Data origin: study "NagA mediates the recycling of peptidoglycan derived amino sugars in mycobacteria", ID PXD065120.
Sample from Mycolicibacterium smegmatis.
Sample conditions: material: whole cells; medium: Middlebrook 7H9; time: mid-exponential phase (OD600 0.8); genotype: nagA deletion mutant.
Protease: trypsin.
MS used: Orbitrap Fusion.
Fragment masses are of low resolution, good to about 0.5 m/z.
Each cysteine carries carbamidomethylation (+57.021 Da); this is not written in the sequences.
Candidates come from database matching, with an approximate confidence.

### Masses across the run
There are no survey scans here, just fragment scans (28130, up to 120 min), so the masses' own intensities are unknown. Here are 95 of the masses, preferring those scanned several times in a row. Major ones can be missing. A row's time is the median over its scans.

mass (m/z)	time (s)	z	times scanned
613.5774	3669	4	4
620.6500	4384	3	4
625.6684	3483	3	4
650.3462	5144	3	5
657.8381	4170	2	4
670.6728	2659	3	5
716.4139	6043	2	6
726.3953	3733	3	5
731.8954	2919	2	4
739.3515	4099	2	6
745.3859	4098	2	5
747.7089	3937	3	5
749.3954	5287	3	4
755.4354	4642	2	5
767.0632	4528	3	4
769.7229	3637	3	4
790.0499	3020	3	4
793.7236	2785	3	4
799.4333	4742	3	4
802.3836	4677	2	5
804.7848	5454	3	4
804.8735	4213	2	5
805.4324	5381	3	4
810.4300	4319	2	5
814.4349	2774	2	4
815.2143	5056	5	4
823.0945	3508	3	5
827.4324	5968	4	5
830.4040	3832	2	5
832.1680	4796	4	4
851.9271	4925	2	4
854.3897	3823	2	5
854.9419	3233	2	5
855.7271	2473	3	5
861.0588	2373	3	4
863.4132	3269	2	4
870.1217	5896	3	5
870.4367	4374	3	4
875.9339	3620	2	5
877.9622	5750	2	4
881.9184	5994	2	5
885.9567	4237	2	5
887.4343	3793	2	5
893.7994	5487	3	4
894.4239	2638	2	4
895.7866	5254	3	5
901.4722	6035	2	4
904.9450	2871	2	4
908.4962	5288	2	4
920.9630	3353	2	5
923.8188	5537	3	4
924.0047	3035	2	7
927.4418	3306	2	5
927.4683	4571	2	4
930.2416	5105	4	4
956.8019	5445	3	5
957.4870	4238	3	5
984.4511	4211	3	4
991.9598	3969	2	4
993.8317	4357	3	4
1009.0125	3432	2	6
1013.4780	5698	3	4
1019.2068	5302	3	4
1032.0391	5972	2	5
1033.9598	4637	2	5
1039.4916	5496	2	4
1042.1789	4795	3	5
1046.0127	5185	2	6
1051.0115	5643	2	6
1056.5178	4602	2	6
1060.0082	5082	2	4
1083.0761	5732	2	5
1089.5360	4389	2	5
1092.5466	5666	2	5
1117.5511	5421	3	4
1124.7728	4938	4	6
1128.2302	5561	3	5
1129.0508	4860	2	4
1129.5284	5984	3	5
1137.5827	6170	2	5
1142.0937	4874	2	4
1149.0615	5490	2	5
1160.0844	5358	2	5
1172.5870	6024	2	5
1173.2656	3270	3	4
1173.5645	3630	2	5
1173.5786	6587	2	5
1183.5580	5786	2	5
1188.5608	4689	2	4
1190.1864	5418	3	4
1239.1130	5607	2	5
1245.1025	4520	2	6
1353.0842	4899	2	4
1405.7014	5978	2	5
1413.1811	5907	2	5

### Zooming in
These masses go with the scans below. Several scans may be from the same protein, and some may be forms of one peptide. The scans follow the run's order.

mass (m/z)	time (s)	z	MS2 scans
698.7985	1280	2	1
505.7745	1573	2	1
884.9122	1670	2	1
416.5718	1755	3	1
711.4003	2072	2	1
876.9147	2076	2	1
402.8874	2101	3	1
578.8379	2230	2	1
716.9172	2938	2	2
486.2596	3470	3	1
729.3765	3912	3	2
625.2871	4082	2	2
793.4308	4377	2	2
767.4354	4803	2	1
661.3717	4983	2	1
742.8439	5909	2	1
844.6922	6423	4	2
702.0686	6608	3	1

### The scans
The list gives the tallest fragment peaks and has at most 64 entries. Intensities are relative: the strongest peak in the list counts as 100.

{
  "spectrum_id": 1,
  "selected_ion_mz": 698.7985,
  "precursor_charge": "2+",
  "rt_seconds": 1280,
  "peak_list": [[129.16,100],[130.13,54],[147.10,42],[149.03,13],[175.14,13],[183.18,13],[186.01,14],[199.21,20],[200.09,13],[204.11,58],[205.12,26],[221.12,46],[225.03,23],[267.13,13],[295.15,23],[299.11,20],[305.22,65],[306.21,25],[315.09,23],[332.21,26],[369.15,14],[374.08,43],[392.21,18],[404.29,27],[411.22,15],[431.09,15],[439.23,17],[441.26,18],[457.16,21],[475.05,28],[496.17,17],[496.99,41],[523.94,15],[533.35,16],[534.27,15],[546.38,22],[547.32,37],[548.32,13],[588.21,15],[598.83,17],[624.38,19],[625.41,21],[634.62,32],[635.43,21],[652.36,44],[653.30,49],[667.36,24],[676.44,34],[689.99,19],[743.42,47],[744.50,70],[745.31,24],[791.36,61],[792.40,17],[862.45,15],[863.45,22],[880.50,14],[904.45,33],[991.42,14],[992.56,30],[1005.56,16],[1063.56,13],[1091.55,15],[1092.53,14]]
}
Call: EDM[Oxidation]TLDESQNAK [99%]
From: Methoxy mycolic acid synthase 1 (MSMEG_0913, A0QQX8)
Ion assignments:
| m/z | ion |
|---|---|
| 147.10 | y1 |
| 332.21 | y3 |
| 547.32 | y5 |
| 676.44 | y6 |
| 791.36 | y7 |
| 904.45 | y8 |
| 1005.56 | y9 |
| 634.62 | y11++ |
| 392.21 | b3 |
| 129.16 | y1-H2O |
| 374.08 | b3-H2O |
| 588.21 | b5-H2O |
| 689.99 | parent-H2O++ |
| 548.32 | y5 isotope |
| 792.40 | y7 isotope |

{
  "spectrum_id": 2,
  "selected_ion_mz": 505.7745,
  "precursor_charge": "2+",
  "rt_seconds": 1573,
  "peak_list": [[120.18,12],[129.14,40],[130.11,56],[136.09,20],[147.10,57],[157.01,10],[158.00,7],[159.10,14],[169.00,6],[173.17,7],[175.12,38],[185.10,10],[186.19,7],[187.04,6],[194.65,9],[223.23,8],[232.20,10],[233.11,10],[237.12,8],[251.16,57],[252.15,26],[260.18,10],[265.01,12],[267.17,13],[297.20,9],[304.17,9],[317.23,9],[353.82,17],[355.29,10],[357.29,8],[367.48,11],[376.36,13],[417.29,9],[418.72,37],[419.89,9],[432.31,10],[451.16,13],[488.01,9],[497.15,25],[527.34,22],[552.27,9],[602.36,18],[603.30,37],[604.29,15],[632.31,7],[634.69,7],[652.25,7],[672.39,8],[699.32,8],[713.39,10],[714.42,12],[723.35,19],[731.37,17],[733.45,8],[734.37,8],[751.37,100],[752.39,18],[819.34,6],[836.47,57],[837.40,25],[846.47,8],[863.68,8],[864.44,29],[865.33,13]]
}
Call: FFRENGIK [99%]
From: Methoxy mycolic acid synthase 1 (MSMEG_0913, A0QQX8)
Ion assignments:
| m/z | ion |
|---|---|
| 147.10 | y1 |
| 260.18 | y2 |
| 317.23 | y3 |
| 432.31 | y7++ |
| 451.16 | b3 |
| 751.37 | b6 |
| 864.44 | b7 |
| 129.14 | y1-H2O |
| 130.11 | y1-NH3 |
| 699.32 | y6-NH3 |
| 733.45 | b6-H2O |
| 267.17 | a2 |
| 752.39 | b6 isotope |
| 865.33 | b7 isotope |

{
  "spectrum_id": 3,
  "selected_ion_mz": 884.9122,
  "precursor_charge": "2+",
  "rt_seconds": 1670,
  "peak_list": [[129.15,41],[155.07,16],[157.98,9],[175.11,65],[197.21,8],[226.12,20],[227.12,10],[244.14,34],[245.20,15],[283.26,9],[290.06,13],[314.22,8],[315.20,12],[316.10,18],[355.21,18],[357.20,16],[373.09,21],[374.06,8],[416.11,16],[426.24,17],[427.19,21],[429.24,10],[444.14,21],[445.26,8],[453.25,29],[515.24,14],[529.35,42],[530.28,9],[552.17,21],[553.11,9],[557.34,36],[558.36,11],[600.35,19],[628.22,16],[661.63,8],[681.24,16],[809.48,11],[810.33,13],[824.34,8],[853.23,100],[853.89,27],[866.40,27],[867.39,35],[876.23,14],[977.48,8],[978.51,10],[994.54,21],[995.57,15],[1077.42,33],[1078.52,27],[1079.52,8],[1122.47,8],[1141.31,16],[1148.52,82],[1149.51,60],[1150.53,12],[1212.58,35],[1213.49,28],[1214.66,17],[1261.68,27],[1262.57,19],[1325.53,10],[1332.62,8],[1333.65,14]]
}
Call: KDEAIAM[Oxidation]QGQEVYDR [99%]
From: Methoxy mycolic acid synthase 1 (MSMEG_0913, A0QQX8)
Ion assignments:
| m/z | ion |
|---|---|
| 175.11 | y1 |
| 290.06 | y2 |
| 453.25 | y3 |
| 552.17 | y4 |
| 681.24 | y5 |
| 809.48 | y6 |
| 866.40 | y7 |
| 994.54 | y8 |
| 1212.58 | y10 |
| 1325.53 | y11 |
| 244.14 | b2 |
| 373.09 | b3 |
| 444.14 | b4 |
| 557.34 | b5 |
| 628.22 | b6 |
| 977.48 | y8-NH3 |
| 226.12 | b2-H2O |
| 355.21 | b3-H2O |
| 426.24 | b4-H2O |
| 427.19 | b4-NH3 |
| 529.35 | a5 |
| 600.35 | a6 |
| 374.06 | b3 isotope |
| 445.26 | b4 isotope |
| 553.11 | y4 isotope |
| 558.36 | b5 isotope |
| 995.57 | y8 isotope |
| 1213.49 | y10 isotope |

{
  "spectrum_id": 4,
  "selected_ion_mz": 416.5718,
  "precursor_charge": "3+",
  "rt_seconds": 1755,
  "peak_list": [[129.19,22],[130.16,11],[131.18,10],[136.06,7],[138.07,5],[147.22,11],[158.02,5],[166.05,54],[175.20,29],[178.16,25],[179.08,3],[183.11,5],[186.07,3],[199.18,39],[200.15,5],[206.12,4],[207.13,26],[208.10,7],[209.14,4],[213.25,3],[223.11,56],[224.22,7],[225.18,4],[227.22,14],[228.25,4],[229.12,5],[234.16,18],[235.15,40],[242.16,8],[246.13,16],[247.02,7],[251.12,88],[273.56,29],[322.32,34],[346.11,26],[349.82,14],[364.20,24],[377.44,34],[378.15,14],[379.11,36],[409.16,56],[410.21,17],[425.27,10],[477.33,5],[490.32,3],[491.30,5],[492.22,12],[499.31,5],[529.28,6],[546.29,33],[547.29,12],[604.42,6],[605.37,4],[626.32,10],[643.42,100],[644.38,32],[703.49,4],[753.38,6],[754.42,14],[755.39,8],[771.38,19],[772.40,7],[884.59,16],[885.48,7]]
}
Call: IHLLQPHYAR [99%]
From: Methoxy mycolic acid synthase 1 (MSMEG_0913, A0QQX8)
Ion assignments:
| m/z | ion |
|---|---|
| 175.20 | y1 |
| 246.13 | y2 |
| 409.16 | y3 |
| 546.29 | y4 |
| 273.56 | y4++ |
| 643.42 | y5 |
| 322.32 | y5++ |
| 771.38 | y6 |
| 884.59 | y7 |
| 499.31 | y8++ |
| 379.11 | y9+++ |
| 251.12 | b2 |
| 364.20 | b3 |
| 477.33 | b4 |
| 229.12 | y2-NH3 |
| 529.28 | y4-NH3 |
| 626.32 | y5-NH3 |
| 223.11 | a2 |
| 136.06 | imm. Y |
| 410.21 | y3 isotope |
| 547.29 | y4 isotope |
| 644.38 | y5 isotope |
| 772.40 | y6 isotope |
| 885.48 | y7 isotope |

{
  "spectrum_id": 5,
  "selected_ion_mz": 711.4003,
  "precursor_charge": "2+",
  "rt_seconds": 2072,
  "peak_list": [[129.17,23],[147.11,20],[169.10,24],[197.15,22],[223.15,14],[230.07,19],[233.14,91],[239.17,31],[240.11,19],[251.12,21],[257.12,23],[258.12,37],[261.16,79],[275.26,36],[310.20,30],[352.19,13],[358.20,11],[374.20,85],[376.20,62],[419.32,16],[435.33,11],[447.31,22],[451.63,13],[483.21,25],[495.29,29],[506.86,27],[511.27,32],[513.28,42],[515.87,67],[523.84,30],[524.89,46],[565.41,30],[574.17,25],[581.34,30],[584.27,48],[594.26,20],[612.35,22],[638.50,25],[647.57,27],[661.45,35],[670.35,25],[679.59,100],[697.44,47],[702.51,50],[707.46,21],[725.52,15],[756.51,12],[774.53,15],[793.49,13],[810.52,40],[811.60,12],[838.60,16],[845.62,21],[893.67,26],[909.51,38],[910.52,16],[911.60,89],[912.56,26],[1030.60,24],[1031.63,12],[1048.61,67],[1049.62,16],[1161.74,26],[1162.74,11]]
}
Call: M[Oxidation]LLHTILAHTQK [99%]
From: Methoxy mycolic acid synthase 1 (MSMEG_0913, A0QQX8)
Ion assignments:
| m/z | ion |
|---|---|
| 147.11 | y1 |
| 275.26 | y2 |
| 376.20 | y3 |
| 513.28 | y4 |
| 584.27 | y5 |
| 697.44 | y6 |
| 810.52 | y7 |
| 911.60 | y8 |
| 1048.61 | y9 |
| 524.89 | y9++ |
| 1161.74 | y10 |
| 581.34 | y10++ |
| 261.16 | b2 |
| 374.20 | b3 |
| 511.27 | b4 |
| 612.35 | b5 |
| 725.52 | b6 |
| 838.60 | b7 |
| 909.51 | b8 |
| 523.84 | b9++ |
| 257.12 | y2-H2O |
| 258.12 | y2-NH3 |
| 358.20 | y3-H2O |
| 495.29 | y4-H2O |
| 793.49 | y7-NH3 |
| 1030.60 | y9-H2O |
| 594.26 | b5-H2O |
| 707.46 | b6-H2O |
| 233.14 | a2 |
| 483.21 | a4 |
| 702.51 | parent-H2O++ |
| 811.60 | y7 isotope |
| 910.52 | b8 isotope |
| 912.56 | y8 isotope |
| 1031.63 | y9-H2O isotope |
| 1049.62 | y9 isotope |
| 1162.74 | y10 isotope |

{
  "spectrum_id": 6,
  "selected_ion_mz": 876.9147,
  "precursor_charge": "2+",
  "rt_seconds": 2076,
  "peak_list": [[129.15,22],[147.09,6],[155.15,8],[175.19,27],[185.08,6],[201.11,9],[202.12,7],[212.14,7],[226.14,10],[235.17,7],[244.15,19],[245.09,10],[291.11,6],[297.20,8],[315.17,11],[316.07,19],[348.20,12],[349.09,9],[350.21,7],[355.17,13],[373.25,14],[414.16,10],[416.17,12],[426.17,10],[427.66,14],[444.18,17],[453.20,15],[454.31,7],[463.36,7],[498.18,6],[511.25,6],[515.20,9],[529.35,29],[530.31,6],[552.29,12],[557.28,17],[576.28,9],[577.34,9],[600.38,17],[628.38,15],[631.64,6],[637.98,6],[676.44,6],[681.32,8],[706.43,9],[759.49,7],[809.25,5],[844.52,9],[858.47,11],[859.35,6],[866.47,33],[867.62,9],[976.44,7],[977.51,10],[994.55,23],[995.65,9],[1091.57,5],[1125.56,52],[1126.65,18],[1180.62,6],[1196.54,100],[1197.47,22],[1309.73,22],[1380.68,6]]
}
Against scan 3, the neutral mass is about 15.99 Da lighter. Shared peaks include scan 3's b5, b6, y1, y3, y4, y5, y7 and y8. Moved by the same mass: scan 3's y10 to 1196.54, y11 to 1309.73.
Call: KDEAIAMQGQEVYDR [99%]
From: Methoxy mycolic acid synthase 1 (MSMEG_0913, A0QQX8)
Ion assignments:
| m/z | ion |
|---|---|
| 175.19 | y1 |
| 453.20 | y3 |
| 552.29 | y4 |
| 681.32 | y5 |
| 866.47 | y7 |
| 994.55 | y8 |
| 1125.56 | y9 |
| 1196.54 | y10 |
| 1309.73 | y11 |
| 1380.68 | y12 |
| 244.15 | b2 |
| 373.25 | b3 |
| 444.18 | b4 |
| 557.28 | b5 |
| 628.38 | b6 |
| 759.49 | b7 |
| 976.44 | y8-H2O |
| 977.51 | y8-NH3 |
| 226.14 | b2-H2O |
| 355.17 | b3-H2O |
| 426.17 | b4-H2O |
| 416.17 | a4 |
| 529.35 | a5 |
| 600.38 | a6 |
| 867.62 | y7 isotope |
| 995.65 | y8 isotope |
| 1126.65 | y9 isotope |
| 1197.47 | y10 isotope |

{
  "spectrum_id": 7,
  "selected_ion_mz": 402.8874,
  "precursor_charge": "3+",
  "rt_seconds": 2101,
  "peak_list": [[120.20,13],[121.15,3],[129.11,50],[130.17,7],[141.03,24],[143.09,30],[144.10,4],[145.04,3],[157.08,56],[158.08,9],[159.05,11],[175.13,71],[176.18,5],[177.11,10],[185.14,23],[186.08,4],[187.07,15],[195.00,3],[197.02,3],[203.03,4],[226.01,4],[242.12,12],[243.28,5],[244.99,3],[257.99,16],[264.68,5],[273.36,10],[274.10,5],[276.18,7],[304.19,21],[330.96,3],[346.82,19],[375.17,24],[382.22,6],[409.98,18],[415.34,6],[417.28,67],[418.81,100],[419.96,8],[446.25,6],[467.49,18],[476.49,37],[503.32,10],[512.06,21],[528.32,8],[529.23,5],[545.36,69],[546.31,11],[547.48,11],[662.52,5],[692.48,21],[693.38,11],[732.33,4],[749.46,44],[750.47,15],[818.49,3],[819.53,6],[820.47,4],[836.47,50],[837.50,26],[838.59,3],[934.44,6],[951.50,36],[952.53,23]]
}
Call: LAADSGFKLER [99%]
From: Methoxy mycolic acid synthase 1 (MSMEG_0913, A0QQX8)
Ion assignments:
| m/z | ion |
|---|---|
| 175.13 | y1 |
| 304.19 | y2 |
| 417.28 | y3 |
| 545.36 | y4 |
| 273.36 | y4++ |
| 692.48 | y5 |
| 346.82 | y5++ |
| 749.46 | y6 |
| 375.17 | y6++ |
| 836.47 | y7 |
| 418.81 | y7++ |
| 951.50 | y8 |
| 476.49 | y8++ |
| 512.06 | y9++ |
| 185.14 | b2 |
| 257.99 | b6++ |
| 528.32 | y4-NH3 |
| 818.49 | y7-H2O |
| 409.98 | y7-H2O++ |
| 934.44 | y8-NH3 |
| 467.49 | y8-H2O++ |
| 157.08 | y1-H2O or a2 |
| 120.20 | imm. F |
| 546.31 | y4 isotope |
| 693.38 | y5 isotope |
| 750.47 | y6 isotope |
| 837.50 | y7 isotope |
| 952.53 | y8 isotope |

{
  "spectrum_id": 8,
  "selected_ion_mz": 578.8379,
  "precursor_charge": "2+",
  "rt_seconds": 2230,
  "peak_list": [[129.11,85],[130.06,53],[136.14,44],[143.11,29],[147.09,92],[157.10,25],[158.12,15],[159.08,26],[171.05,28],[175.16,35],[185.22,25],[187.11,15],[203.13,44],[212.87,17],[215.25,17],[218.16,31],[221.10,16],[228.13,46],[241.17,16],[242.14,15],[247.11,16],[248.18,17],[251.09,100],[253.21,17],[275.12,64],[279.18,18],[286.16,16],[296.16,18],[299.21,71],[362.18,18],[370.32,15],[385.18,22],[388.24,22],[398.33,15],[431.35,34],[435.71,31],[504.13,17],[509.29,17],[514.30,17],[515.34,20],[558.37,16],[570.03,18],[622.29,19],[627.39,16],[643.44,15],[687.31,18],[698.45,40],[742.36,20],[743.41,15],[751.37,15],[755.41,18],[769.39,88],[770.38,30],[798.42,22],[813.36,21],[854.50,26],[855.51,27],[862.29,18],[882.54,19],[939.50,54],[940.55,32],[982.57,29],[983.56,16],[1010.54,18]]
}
Call: LRDELAALGAK [99%]
From: Isoflavone reductase (MSMEG_3384, A0QXQ2)
Ion assignments:
| m/z | ion |
|---|---|
| 147.09 | y1 |
| 218.16 | y2 |
| 275.12 | y3 |
| 388.24 | y4 |
| 643.44 | y7 |
| 385.18 | b3 |
| 514.30 | b4 |
| 627.39 | b5 |
| 698.45 | b6 |
| 769.39 | b7 |
| 882.54 | b8 |
| 939.50 | b9 |
| 1010.54 | b10 |
| 129.11 | y1-H2O |
| 370.32 | y4-H2O |
| 755.41 | y8-NH3 |
| 253.21 | b2-NH3 |
| 751.37 | b7-H2O |
| 854.50 | a8 |
| 982.57 | a10 |
| 570.03 | parent-H2O++ |
| 770.38 | b7 isotope |
| 940.55 | b9 isotope |

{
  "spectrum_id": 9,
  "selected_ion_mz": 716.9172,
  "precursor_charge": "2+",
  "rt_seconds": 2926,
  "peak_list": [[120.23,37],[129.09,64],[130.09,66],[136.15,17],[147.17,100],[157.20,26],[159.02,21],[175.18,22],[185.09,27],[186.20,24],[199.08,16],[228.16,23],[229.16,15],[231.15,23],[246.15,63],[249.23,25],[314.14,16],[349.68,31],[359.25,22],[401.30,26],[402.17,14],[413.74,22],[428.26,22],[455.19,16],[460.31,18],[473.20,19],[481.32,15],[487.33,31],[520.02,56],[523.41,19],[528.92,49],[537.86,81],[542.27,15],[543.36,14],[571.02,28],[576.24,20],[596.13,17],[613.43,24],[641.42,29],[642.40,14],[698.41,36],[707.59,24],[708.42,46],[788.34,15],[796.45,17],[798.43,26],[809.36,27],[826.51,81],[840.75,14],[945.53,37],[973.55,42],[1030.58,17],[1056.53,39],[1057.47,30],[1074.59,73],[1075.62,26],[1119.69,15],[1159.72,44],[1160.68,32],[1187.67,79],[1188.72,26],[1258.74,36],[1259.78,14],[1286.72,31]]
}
Call: RGITNVGQFTLVK [99%]
From: Methoxy mycolic acid synthase 1 (MSMEG_0913, A0QQX8)
Ion assignments:
| m/z | ion |
|---|---|
| 147.17 | y1 |
| 246.15 | y2 |
| 359.25 | y3 |
| 460.31 | y4 |
| 428.26 | b4 |
| 542.27 | b5 |
| 641.42 | b6 |
| 698.41 | b7 |
| 349.68 | b7++ |
| 826.51 | b8 |
| 413.74 | b8++ |
| 973.55 | b9 |
| 487.33 | b9++ |
| 1074.59 | b10 |
| 537.86 | b10++ |
| 1187.67 | b11 |
| 1286.72 | b12 |
| 130.09 | y1-NH3 |
| 228.16 | y2-H2O |
| 809.36 | b8-NH3 |
| 1056.53 | b10-H2O |
| 129.09 | a1 |
| 613.43 | a6 |
| 798.43 | a8 |
| 120.23 | imm. F |
| 642.40 | b6 isotope |
| 1057.47 | b10-H2O isotope |
| 1075.62 | b10 isotope |
| 1188.72 | b11 isotope |

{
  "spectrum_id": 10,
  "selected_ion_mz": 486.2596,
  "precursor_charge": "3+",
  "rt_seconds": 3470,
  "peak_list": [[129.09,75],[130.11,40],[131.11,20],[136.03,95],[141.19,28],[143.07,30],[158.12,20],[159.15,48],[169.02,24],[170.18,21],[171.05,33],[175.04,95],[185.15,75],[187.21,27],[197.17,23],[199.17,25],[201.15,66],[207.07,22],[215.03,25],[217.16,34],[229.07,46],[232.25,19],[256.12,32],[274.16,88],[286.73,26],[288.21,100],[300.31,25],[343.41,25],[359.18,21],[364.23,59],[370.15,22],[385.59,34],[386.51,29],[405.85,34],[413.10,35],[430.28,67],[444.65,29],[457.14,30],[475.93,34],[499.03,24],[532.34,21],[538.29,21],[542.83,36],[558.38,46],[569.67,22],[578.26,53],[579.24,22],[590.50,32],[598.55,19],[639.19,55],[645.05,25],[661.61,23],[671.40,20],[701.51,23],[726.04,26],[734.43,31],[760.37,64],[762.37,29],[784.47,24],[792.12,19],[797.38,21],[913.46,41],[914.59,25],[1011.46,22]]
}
Call: LLDDIDAVAEQVR [99%]
From: Putative ESX-1 scaffolding and assembly protein SaeB (saeB, A0QNH5)
Ion assignments:
| m/z | ion |
|---|---|
| 175.04 | y1 |
| 274.16 | y2 |
| 701.51 | y6 |
| 444.65 | y8++ |
| 558.38 | y10++ |
| 457.14 | b4 |
| 343.41 | b6++ |
| 158.12 | y1-NH3 |
| 256.12 | y2-H2O |
| 199.17 | a2 |

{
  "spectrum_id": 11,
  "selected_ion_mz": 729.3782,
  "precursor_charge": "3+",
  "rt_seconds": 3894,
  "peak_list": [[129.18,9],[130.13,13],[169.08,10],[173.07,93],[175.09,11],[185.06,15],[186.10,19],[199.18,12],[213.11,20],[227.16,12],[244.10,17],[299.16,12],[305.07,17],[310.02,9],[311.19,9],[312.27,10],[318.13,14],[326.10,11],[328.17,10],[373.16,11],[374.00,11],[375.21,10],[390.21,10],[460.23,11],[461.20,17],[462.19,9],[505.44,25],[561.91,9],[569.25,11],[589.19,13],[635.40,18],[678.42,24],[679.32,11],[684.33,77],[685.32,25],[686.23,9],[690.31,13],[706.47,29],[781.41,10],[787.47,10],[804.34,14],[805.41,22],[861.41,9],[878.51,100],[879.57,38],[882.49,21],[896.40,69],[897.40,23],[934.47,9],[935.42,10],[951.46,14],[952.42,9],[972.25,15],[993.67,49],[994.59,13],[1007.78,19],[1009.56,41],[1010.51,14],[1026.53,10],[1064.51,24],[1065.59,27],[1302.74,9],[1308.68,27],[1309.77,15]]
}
Call: SREPVDPDLLADPGRPLNAPG [99%]
From: Ferredoxin reductase (MSMEI_3512, I7FET0)
Ion assignments:
| m/z | ion |
|---|---|
| 173.07 | y2 |
| 878.51 | y9 |
| 993.67 | y10 |
| 1064.51 | y11 |
| 373.16 | b3 |
| 569.25 | b5 |
| 684.33 | b6 |
| 896.40 | b8 |
| 1009.56 | b9 |
| 505.44 | b9++ |
| 561.91 | b10++ |
| 1308.68 | b12 |
| 1007.78 | b19++ |
| 861.41 | y9-NH3 |
| 244.10 | y3 or b2 |
| 781.41 | y8 or b7 |
| 972.25 | y19++ or b18++ |
| 685.32 | b6 isotope |
| 879.57 | y9 isotope |
| 897.40 | b8 isotope |
| 994.59 | y10 isotope |
| 1010.51 | b9 isotope |
| 1309.77 | b12 isotope |

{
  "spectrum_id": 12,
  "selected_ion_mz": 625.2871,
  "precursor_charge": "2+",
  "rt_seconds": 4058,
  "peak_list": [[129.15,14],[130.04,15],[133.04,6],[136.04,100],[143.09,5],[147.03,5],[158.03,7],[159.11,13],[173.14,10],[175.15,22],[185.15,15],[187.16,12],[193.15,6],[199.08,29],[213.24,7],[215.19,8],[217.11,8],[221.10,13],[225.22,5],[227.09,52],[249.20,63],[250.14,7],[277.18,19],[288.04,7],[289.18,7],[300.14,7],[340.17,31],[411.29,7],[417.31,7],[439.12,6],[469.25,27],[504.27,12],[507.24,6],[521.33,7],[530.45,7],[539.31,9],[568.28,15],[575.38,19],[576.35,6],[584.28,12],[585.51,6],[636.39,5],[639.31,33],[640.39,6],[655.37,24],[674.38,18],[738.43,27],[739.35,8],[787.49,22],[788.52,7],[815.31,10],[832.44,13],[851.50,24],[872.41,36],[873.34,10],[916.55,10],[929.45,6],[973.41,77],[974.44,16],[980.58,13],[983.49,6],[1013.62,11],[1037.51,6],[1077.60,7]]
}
Call: YLTGCADFFR [99%]
From: Methoxy mycolic acid synthase 1 (MSMEG_0913, A0QQX8)
Ion assignments:
| m/z | ion |
|---|---|
| 175.15 | y1 |
| 469.25 | y3 |
| 584.28 | y4 |
| 655.37 | y5 |
| 815.31 | y6 |
| 872.41 | y7 |
| 973.41 | y8 |
| 277.18 | b2 |
| 158.03 | y1-NH3 |
| 417.31 | b4-H2O |
| 249.20 | a2 |
| 873.34 | y7 isotope |
| 974.44 | y8 isotope |

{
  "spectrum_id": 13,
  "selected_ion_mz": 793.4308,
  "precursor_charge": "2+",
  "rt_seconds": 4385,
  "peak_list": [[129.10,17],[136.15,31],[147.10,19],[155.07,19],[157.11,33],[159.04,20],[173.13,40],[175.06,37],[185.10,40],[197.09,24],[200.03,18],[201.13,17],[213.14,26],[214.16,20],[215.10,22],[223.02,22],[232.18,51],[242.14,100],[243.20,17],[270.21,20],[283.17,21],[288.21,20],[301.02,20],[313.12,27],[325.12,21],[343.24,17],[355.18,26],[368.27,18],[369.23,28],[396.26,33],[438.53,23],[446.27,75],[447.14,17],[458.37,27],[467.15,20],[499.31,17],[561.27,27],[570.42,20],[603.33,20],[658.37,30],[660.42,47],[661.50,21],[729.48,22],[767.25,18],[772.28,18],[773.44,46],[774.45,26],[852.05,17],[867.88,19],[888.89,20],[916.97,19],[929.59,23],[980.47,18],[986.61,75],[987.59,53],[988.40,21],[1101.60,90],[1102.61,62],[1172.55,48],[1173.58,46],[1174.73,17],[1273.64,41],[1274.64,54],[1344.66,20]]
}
Call: AGLATADGGVLVDASLR [99%]
From: Ferredoxin reductase (MSMEI_3512, I7FET0)
Ion assignments:
| m/z | ion |
|---|---|
| 175.06 | y1 |
| 288.21 | y2 |
| 446.27 | y4 |
| 561.27 | y5 |
| 660.42 | y6 |
| 773.44 | y7 |
| 929.59 | y9 |
| 986.61 | y10 |
| 1101.60 | y11 |
| 1172.55 | y12 |
| 1273.64 | y13 |
| 1344.66 | y14 |
| 729.48 | y15++ |
| 129.10 | b2 |
| 242.14 | b3 |
| 313.12 | b4 |
| 157.11 | y1-H2O |
| 270.21 | y2-H2O |
| 396.26 | b5-H2O |
| 467.15 | b6-H2O |
| 447.14 | y4 isotope |
| 661.50 | y6 isotope |
| 774.45 | y7 isotope |
| 987.59 | y10 isotope |
| 1102.61 | y11 isotope |

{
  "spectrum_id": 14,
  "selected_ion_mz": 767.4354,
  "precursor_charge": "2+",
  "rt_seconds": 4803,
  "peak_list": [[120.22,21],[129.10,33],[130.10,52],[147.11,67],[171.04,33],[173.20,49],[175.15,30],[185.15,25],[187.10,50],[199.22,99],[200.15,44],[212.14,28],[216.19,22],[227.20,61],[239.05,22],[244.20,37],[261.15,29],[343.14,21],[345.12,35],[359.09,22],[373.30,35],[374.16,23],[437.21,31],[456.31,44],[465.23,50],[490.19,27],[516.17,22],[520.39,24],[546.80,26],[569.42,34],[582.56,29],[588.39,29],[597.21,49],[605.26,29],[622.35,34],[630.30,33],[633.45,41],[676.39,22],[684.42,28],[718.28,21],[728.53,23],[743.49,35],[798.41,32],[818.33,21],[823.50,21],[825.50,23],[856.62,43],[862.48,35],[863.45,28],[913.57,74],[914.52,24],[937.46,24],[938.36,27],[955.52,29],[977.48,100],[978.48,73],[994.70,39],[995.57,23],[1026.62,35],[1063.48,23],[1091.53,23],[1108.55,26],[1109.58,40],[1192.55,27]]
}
Call: TAASTFVIIGGGLAGAK [90%]
From: Ferredoxin reductase (MSMEI_3512, I7FET0)
Ion assignments:
| m/z | ion |
|---|---|
| 147.11 | y1 |
| 630.30 | y8 |
| 743.49 | y9 |
| 856.62 | y10 |
| 955.52 | y11 |
| 173.20 | b2 |
| 244.20 | b3 |
| 216.19 | a3 |
| 120.22 | imm. F |

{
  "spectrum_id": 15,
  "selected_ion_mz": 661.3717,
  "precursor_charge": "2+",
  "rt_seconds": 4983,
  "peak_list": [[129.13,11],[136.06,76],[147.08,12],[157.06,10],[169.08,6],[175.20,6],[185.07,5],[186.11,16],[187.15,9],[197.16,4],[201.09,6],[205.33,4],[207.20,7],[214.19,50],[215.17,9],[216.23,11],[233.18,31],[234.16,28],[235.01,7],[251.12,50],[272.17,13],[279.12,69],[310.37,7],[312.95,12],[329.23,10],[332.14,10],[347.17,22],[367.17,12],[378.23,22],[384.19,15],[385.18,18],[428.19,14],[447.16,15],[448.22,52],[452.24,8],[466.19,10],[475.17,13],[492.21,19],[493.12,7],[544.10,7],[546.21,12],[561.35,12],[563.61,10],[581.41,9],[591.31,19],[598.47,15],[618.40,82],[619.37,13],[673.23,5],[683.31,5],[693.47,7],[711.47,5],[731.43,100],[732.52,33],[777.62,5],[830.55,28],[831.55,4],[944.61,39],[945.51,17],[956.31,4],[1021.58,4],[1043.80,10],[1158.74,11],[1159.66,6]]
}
Call: YDVNVIGITLSK [99%]
From: Methoxy mycolic acid synthase 1 (MSMEG_0913, A0QQX8)
Ion assignments:
| m/z | ion |
|---|---|
| 147.08 | y1 |
| 234.16 | y2 |
| 347.17 | y3 |
| 448.22 | y4 |
| 561.35 | y5 |
| 618.40 | y6 |
| 731.43 | y7 |
| 830.55 | y8 |
| 944.61 | y9 |
| 1043.80 | y10 |
| 1158.74 | y11 |
| 279.12 | b2 |
| 378.23 | b3 |
| 492.21 | b4 |
| 591.31 | b5 |
| 129.13 | y1-H2O |
| 329.23 | y3-H2O |
| 475.17 | b4-NH3 |
| 251.12 | a2 |
| 493.12 | b4 isotope |
| 619.37 | y6 isotope |
| 732.52 | y7 isotope |
| 831.55 | y8 isotope |
| 945.51 | y9 isotope |
| 1159.66 | y11 isotope |

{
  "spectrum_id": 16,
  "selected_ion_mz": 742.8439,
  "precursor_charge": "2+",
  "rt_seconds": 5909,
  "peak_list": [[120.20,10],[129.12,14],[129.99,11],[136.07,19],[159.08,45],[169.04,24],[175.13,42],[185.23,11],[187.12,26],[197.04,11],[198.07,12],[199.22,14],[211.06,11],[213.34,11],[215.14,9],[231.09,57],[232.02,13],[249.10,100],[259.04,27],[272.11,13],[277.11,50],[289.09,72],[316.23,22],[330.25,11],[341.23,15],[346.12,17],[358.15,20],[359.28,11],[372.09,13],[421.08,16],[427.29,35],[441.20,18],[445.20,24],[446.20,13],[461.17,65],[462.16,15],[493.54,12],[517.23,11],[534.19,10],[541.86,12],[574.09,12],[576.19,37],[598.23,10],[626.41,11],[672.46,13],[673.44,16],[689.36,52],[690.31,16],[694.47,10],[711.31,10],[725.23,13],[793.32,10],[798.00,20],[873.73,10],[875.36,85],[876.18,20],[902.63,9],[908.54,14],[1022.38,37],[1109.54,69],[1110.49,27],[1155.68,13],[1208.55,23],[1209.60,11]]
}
Call: EFVSFWLDGDNR [99%]
From: Ferredoxin reductase (MSMEI_3512, I7FET0)
Ion assignments:
| m/z | ion |
|---|---|
| 175.13 | y1 |
| 289.09 | y2 |
| 461.17 | y4 |
| 576.19 | y5 |
| 689.36 | y6 |
| 875.36 | y7 |
| 1022.38 | y8 |
| 1109.54 | y9 |
| 1208.55 | y10 |
| 277.11 | b2 |
| 272.11 | y2-NH3 |
| 259.04 | b2-H2O |
| 358.15 | b3-H2O |
| 445.20 | b4-H2O |
| 249.10 | a2 |
| 120.20 | imm. F |
| 159.08 | imm. W |
| 462.16 | y4 isotope |
| 690.31 | y6 isotope |
| 876.18 | y7 isotope |
| 1110.49 | y9 isotope |
| 1209.60 | y10 isotope |

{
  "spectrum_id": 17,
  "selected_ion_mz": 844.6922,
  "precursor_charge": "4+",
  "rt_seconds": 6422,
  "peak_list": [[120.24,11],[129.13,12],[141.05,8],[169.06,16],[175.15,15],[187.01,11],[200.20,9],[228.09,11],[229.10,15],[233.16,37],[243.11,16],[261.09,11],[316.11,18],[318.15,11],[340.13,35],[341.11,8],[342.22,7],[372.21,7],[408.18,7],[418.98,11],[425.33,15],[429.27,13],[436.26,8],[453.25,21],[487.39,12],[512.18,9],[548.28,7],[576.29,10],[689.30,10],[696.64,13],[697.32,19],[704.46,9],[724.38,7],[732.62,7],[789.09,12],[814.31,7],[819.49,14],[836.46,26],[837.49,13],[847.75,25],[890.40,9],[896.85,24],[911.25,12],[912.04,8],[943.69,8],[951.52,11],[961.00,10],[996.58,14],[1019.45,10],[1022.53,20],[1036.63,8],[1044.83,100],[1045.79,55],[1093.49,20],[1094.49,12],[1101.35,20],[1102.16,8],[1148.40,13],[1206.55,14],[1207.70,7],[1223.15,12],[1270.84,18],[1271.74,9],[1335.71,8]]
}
Call: FIGEEIFPGGQLPAVEDIEKLAADSGFKLER [99%]
From: Methoxy mycolic acid synthase 1 (MSMEG_0913, A0QQX8)
Ion assignments:
| m/z | ion |
|---|---|
| 175.15 | y1 |
| 951.52 | y8 |
| 1022.53 | y9 |
| 1093.49 | y10 |
| 1206.55 | y11 |
| 732.62 | y13++ |
| 789.09 | y14++ |
| 911.25 | y16++ |
| 961.00 | y17++ |
| 1044.83 | y19++ |
| 1101.35 | y20++ |
| 847.75 | y24+++ |
| 261.09 | b2 |
| 318.15 | b3 |
| 576.29 | b5 |
| 689.30 | b6 |
| 819.49 | y7-NH3 |
| 243.11 | b2-H2O |
| 429.27 | b4-H2O |
| 233.16 | a2 |
| 548.28 | a5 |
| 418.98 | y7++ or b7++ |
| 836.46 | y7 or b7 |
| 1270.84 | y24++ or b24++ |
| 1094.49 | y10 isotope |
| 1207.70 | y11 isotope |

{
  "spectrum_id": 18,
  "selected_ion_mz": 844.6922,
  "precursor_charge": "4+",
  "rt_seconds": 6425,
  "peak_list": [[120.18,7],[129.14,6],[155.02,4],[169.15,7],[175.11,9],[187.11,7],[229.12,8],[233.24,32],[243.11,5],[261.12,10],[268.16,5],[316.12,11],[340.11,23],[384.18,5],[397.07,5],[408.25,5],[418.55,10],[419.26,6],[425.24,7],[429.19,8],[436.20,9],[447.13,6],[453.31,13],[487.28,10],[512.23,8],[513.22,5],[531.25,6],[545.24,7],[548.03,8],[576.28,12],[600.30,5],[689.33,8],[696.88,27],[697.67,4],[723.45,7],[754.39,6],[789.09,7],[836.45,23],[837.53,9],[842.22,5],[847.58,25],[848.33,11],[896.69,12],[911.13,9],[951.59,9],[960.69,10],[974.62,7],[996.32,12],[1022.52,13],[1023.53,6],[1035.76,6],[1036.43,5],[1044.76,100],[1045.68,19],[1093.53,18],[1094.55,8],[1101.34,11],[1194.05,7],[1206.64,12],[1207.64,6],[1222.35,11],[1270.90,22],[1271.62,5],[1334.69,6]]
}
Same precursor as scan 17 and at about the same time. Recurring here: scan 17's y10, y11, y14++, y16++, y17++, y19++, y20++ and y24+++.
Call: FIGEEIFPGGQLPAVEDIEKLAADSGFKLER [99%]
From: Methoxy mycolic acid synthase 1 (MSMEG_0913, A0QQX8)
Ion assignments:
| m/z | ion |
|---|---|
| 175.11 | y1 |
| 545.24 | y4 |
| 1022.52 | y9 |
| 512.23 | y9++ |
| 1093.53 | y10 |
| 1206.64 | y11 |
| 1334.69 | y12 |
| 789.09 | y14++ |
| 911.13 | y16++ |
| 960.69 | y17++ |
| 996.32 | y18++ |
| 1044.76 | y19++ |
| 696.88 | y19+++ |
| 1101.34 | y20++ |
| 1222.35 | y23++ |
| 847.58 | y24+++ |
| 896.69 | y25+++ |
| 261.12 | b2 |
| 447.13 | b4 |
| 576.28 | b5 |
| 689.33 | b6 |
| 243.11 | b2-H2O |
| 429.19 | b4-H2O |
| 1271.62 | b12-NH3 |
| 233.24 | a2 |
| 836.45 | y7 or b7 |
| 951.59 | y8 or y17-H2O++ |
| 1270.90 | y24++ or b24++ |
| 1023.53 | y9 isotope |
| 1094.55 | y10 isotope |
| 1207.64 | y11 isotope |

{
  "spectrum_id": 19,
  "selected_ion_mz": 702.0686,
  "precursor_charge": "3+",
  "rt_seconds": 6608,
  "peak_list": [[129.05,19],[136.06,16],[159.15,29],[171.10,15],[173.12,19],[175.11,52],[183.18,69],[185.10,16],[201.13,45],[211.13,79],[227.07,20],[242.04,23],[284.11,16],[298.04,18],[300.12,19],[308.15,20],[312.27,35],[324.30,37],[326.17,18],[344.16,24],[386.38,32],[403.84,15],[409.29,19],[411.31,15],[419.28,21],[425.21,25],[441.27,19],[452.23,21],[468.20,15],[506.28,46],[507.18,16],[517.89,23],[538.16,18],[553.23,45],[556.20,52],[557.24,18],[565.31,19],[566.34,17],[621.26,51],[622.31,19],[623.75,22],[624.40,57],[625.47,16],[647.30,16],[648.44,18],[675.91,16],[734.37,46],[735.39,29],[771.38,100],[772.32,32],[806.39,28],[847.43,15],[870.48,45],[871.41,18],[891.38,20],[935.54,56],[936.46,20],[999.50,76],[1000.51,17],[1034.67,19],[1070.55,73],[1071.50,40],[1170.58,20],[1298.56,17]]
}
Call: LPLLGALGAEVAEVFAQLHR [99%]
From: Ferredoxin reductase (MSMEI_3512, I7FET0)
Ion assignments:
| m/z | ion |
|---|---|
| 175.11 | y1 |
| 312.27 | y2 |
| 425.21 | y3 |
| 624.40 | y5 |
| 771.38 | y6 |
| 386.38 | y6++ |
| 870.48 | y7 |
| 999.50 | y8 |
| 1070.55 | y9 |
| 1298.56 | y11 |
| 891.38 | y17++ |
| 211.13 | b2 |
| 324.30 | b3 |
| 565.31 | b6 |
| 935.54 | b10 |
| 468.20 | b10++ |
| 1034.67 | b11 |
| 517.89 | b11++ |
| 419.28 | b4-H2O |
| 183.18 | a2 |
| 409.29 | a4 |
| 553.23 | y4 or b12++ |
| 806.39 | y15++ or b9 |
| 625.47 | y5 isotope |
| 772.32 | y6 isotope |
| 871.41 | y7 isotope |
| 936.46 | b10 isotope |
| 1000.51 | y8 isotope |
| 1071.50 | y9 isotope |

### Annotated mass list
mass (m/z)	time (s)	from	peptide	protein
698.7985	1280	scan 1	EDM[Oxidation]TLDESQNAK	Methoxy mycolic acid synthase 1 (A0QQX8)
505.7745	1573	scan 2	FFRENGIK	Methoxy mycolic acid synthase 1 (A0QQX8)
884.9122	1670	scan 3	KDEAIAM[Oxidation]QGQEVYDR	Methoxy mycolic acid synthase 1 (A0QQX8)
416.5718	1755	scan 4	IHLLQPHYAR	Methoxy mycolic acid synthase 1 (A0QQX8)
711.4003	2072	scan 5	M[Oxidation]LLHTILAHTQK	Methoxy mycolic acid synthase 1 (A0QQX8)
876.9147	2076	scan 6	KDEAIAMQGQEVYDR	Methoxy mycolic acid synthase 1 (A0QQX8)
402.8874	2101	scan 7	LAADSGFKLER	Methoxy mycolic acid synthase 1 (A0QQX8)
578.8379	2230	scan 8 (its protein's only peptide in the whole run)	LRDELAALGAK	Isoflavone reductase (A0QXQ2) (rests on one peptide)
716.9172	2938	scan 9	RGITNVGQFTLVK	Methoxy mycolic acid synthase 1 (A0QQX8)
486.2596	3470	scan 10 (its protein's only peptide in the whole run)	LLDDIDAVAEQVR	saeB (rests on one peptide)
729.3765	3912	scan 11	SREPVDPDLLADPGRPLNAPG	Ferredoxin reductase (I7FET0)
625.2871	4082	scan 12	YLTGCADFFR	Methoxy mycolic acid synthase 1 (A0QQX8)
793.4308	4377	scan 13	AGLATADGGVLVDASLR	Ferredoxin reductase (I7FET0)
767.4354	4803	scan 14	TAASTFVIIGGGLAGAK	Ferredoxin reductase (I7FET0)
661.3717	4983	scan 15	YDVNVIGITLSK	Methoxy mycolic acid synthase 1 (A0QQX8)
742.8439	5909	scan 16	EFVSFWLDGDNR	Ferredoxin reductase (I7FET0)
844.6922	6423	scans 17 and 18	FIGEEIFPGGQLPAVEDIEKLAADSGFKLER	Methoxy mycolic acid synthase 1 (A0QQX8)
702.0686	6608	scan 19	LPLLGALGAEVAEVFAQLHR	Ferredoxin reductase (I7FET0)

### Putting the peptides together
- Scans 1, 2, 3, 4, 5, 6, 7, 9, 12, 15, 17 and 18: 10 peptides of Methoxy mycolic acid synthase 1 (MSMEG_0913, A0QQX8). These scans cover residues 44-55, 89-100, 167-186, 197-237, 250-264 and 268-290 of its 290 residues.
- Scans 11, 13, 14, 16 and 19: 5 peptides of Ferredoxin reductase (MSMEI_3512, I7FET0). These scans cover residues 2-18, 180-199, 253-269, 356-367 and 389-409 of its 409 residues.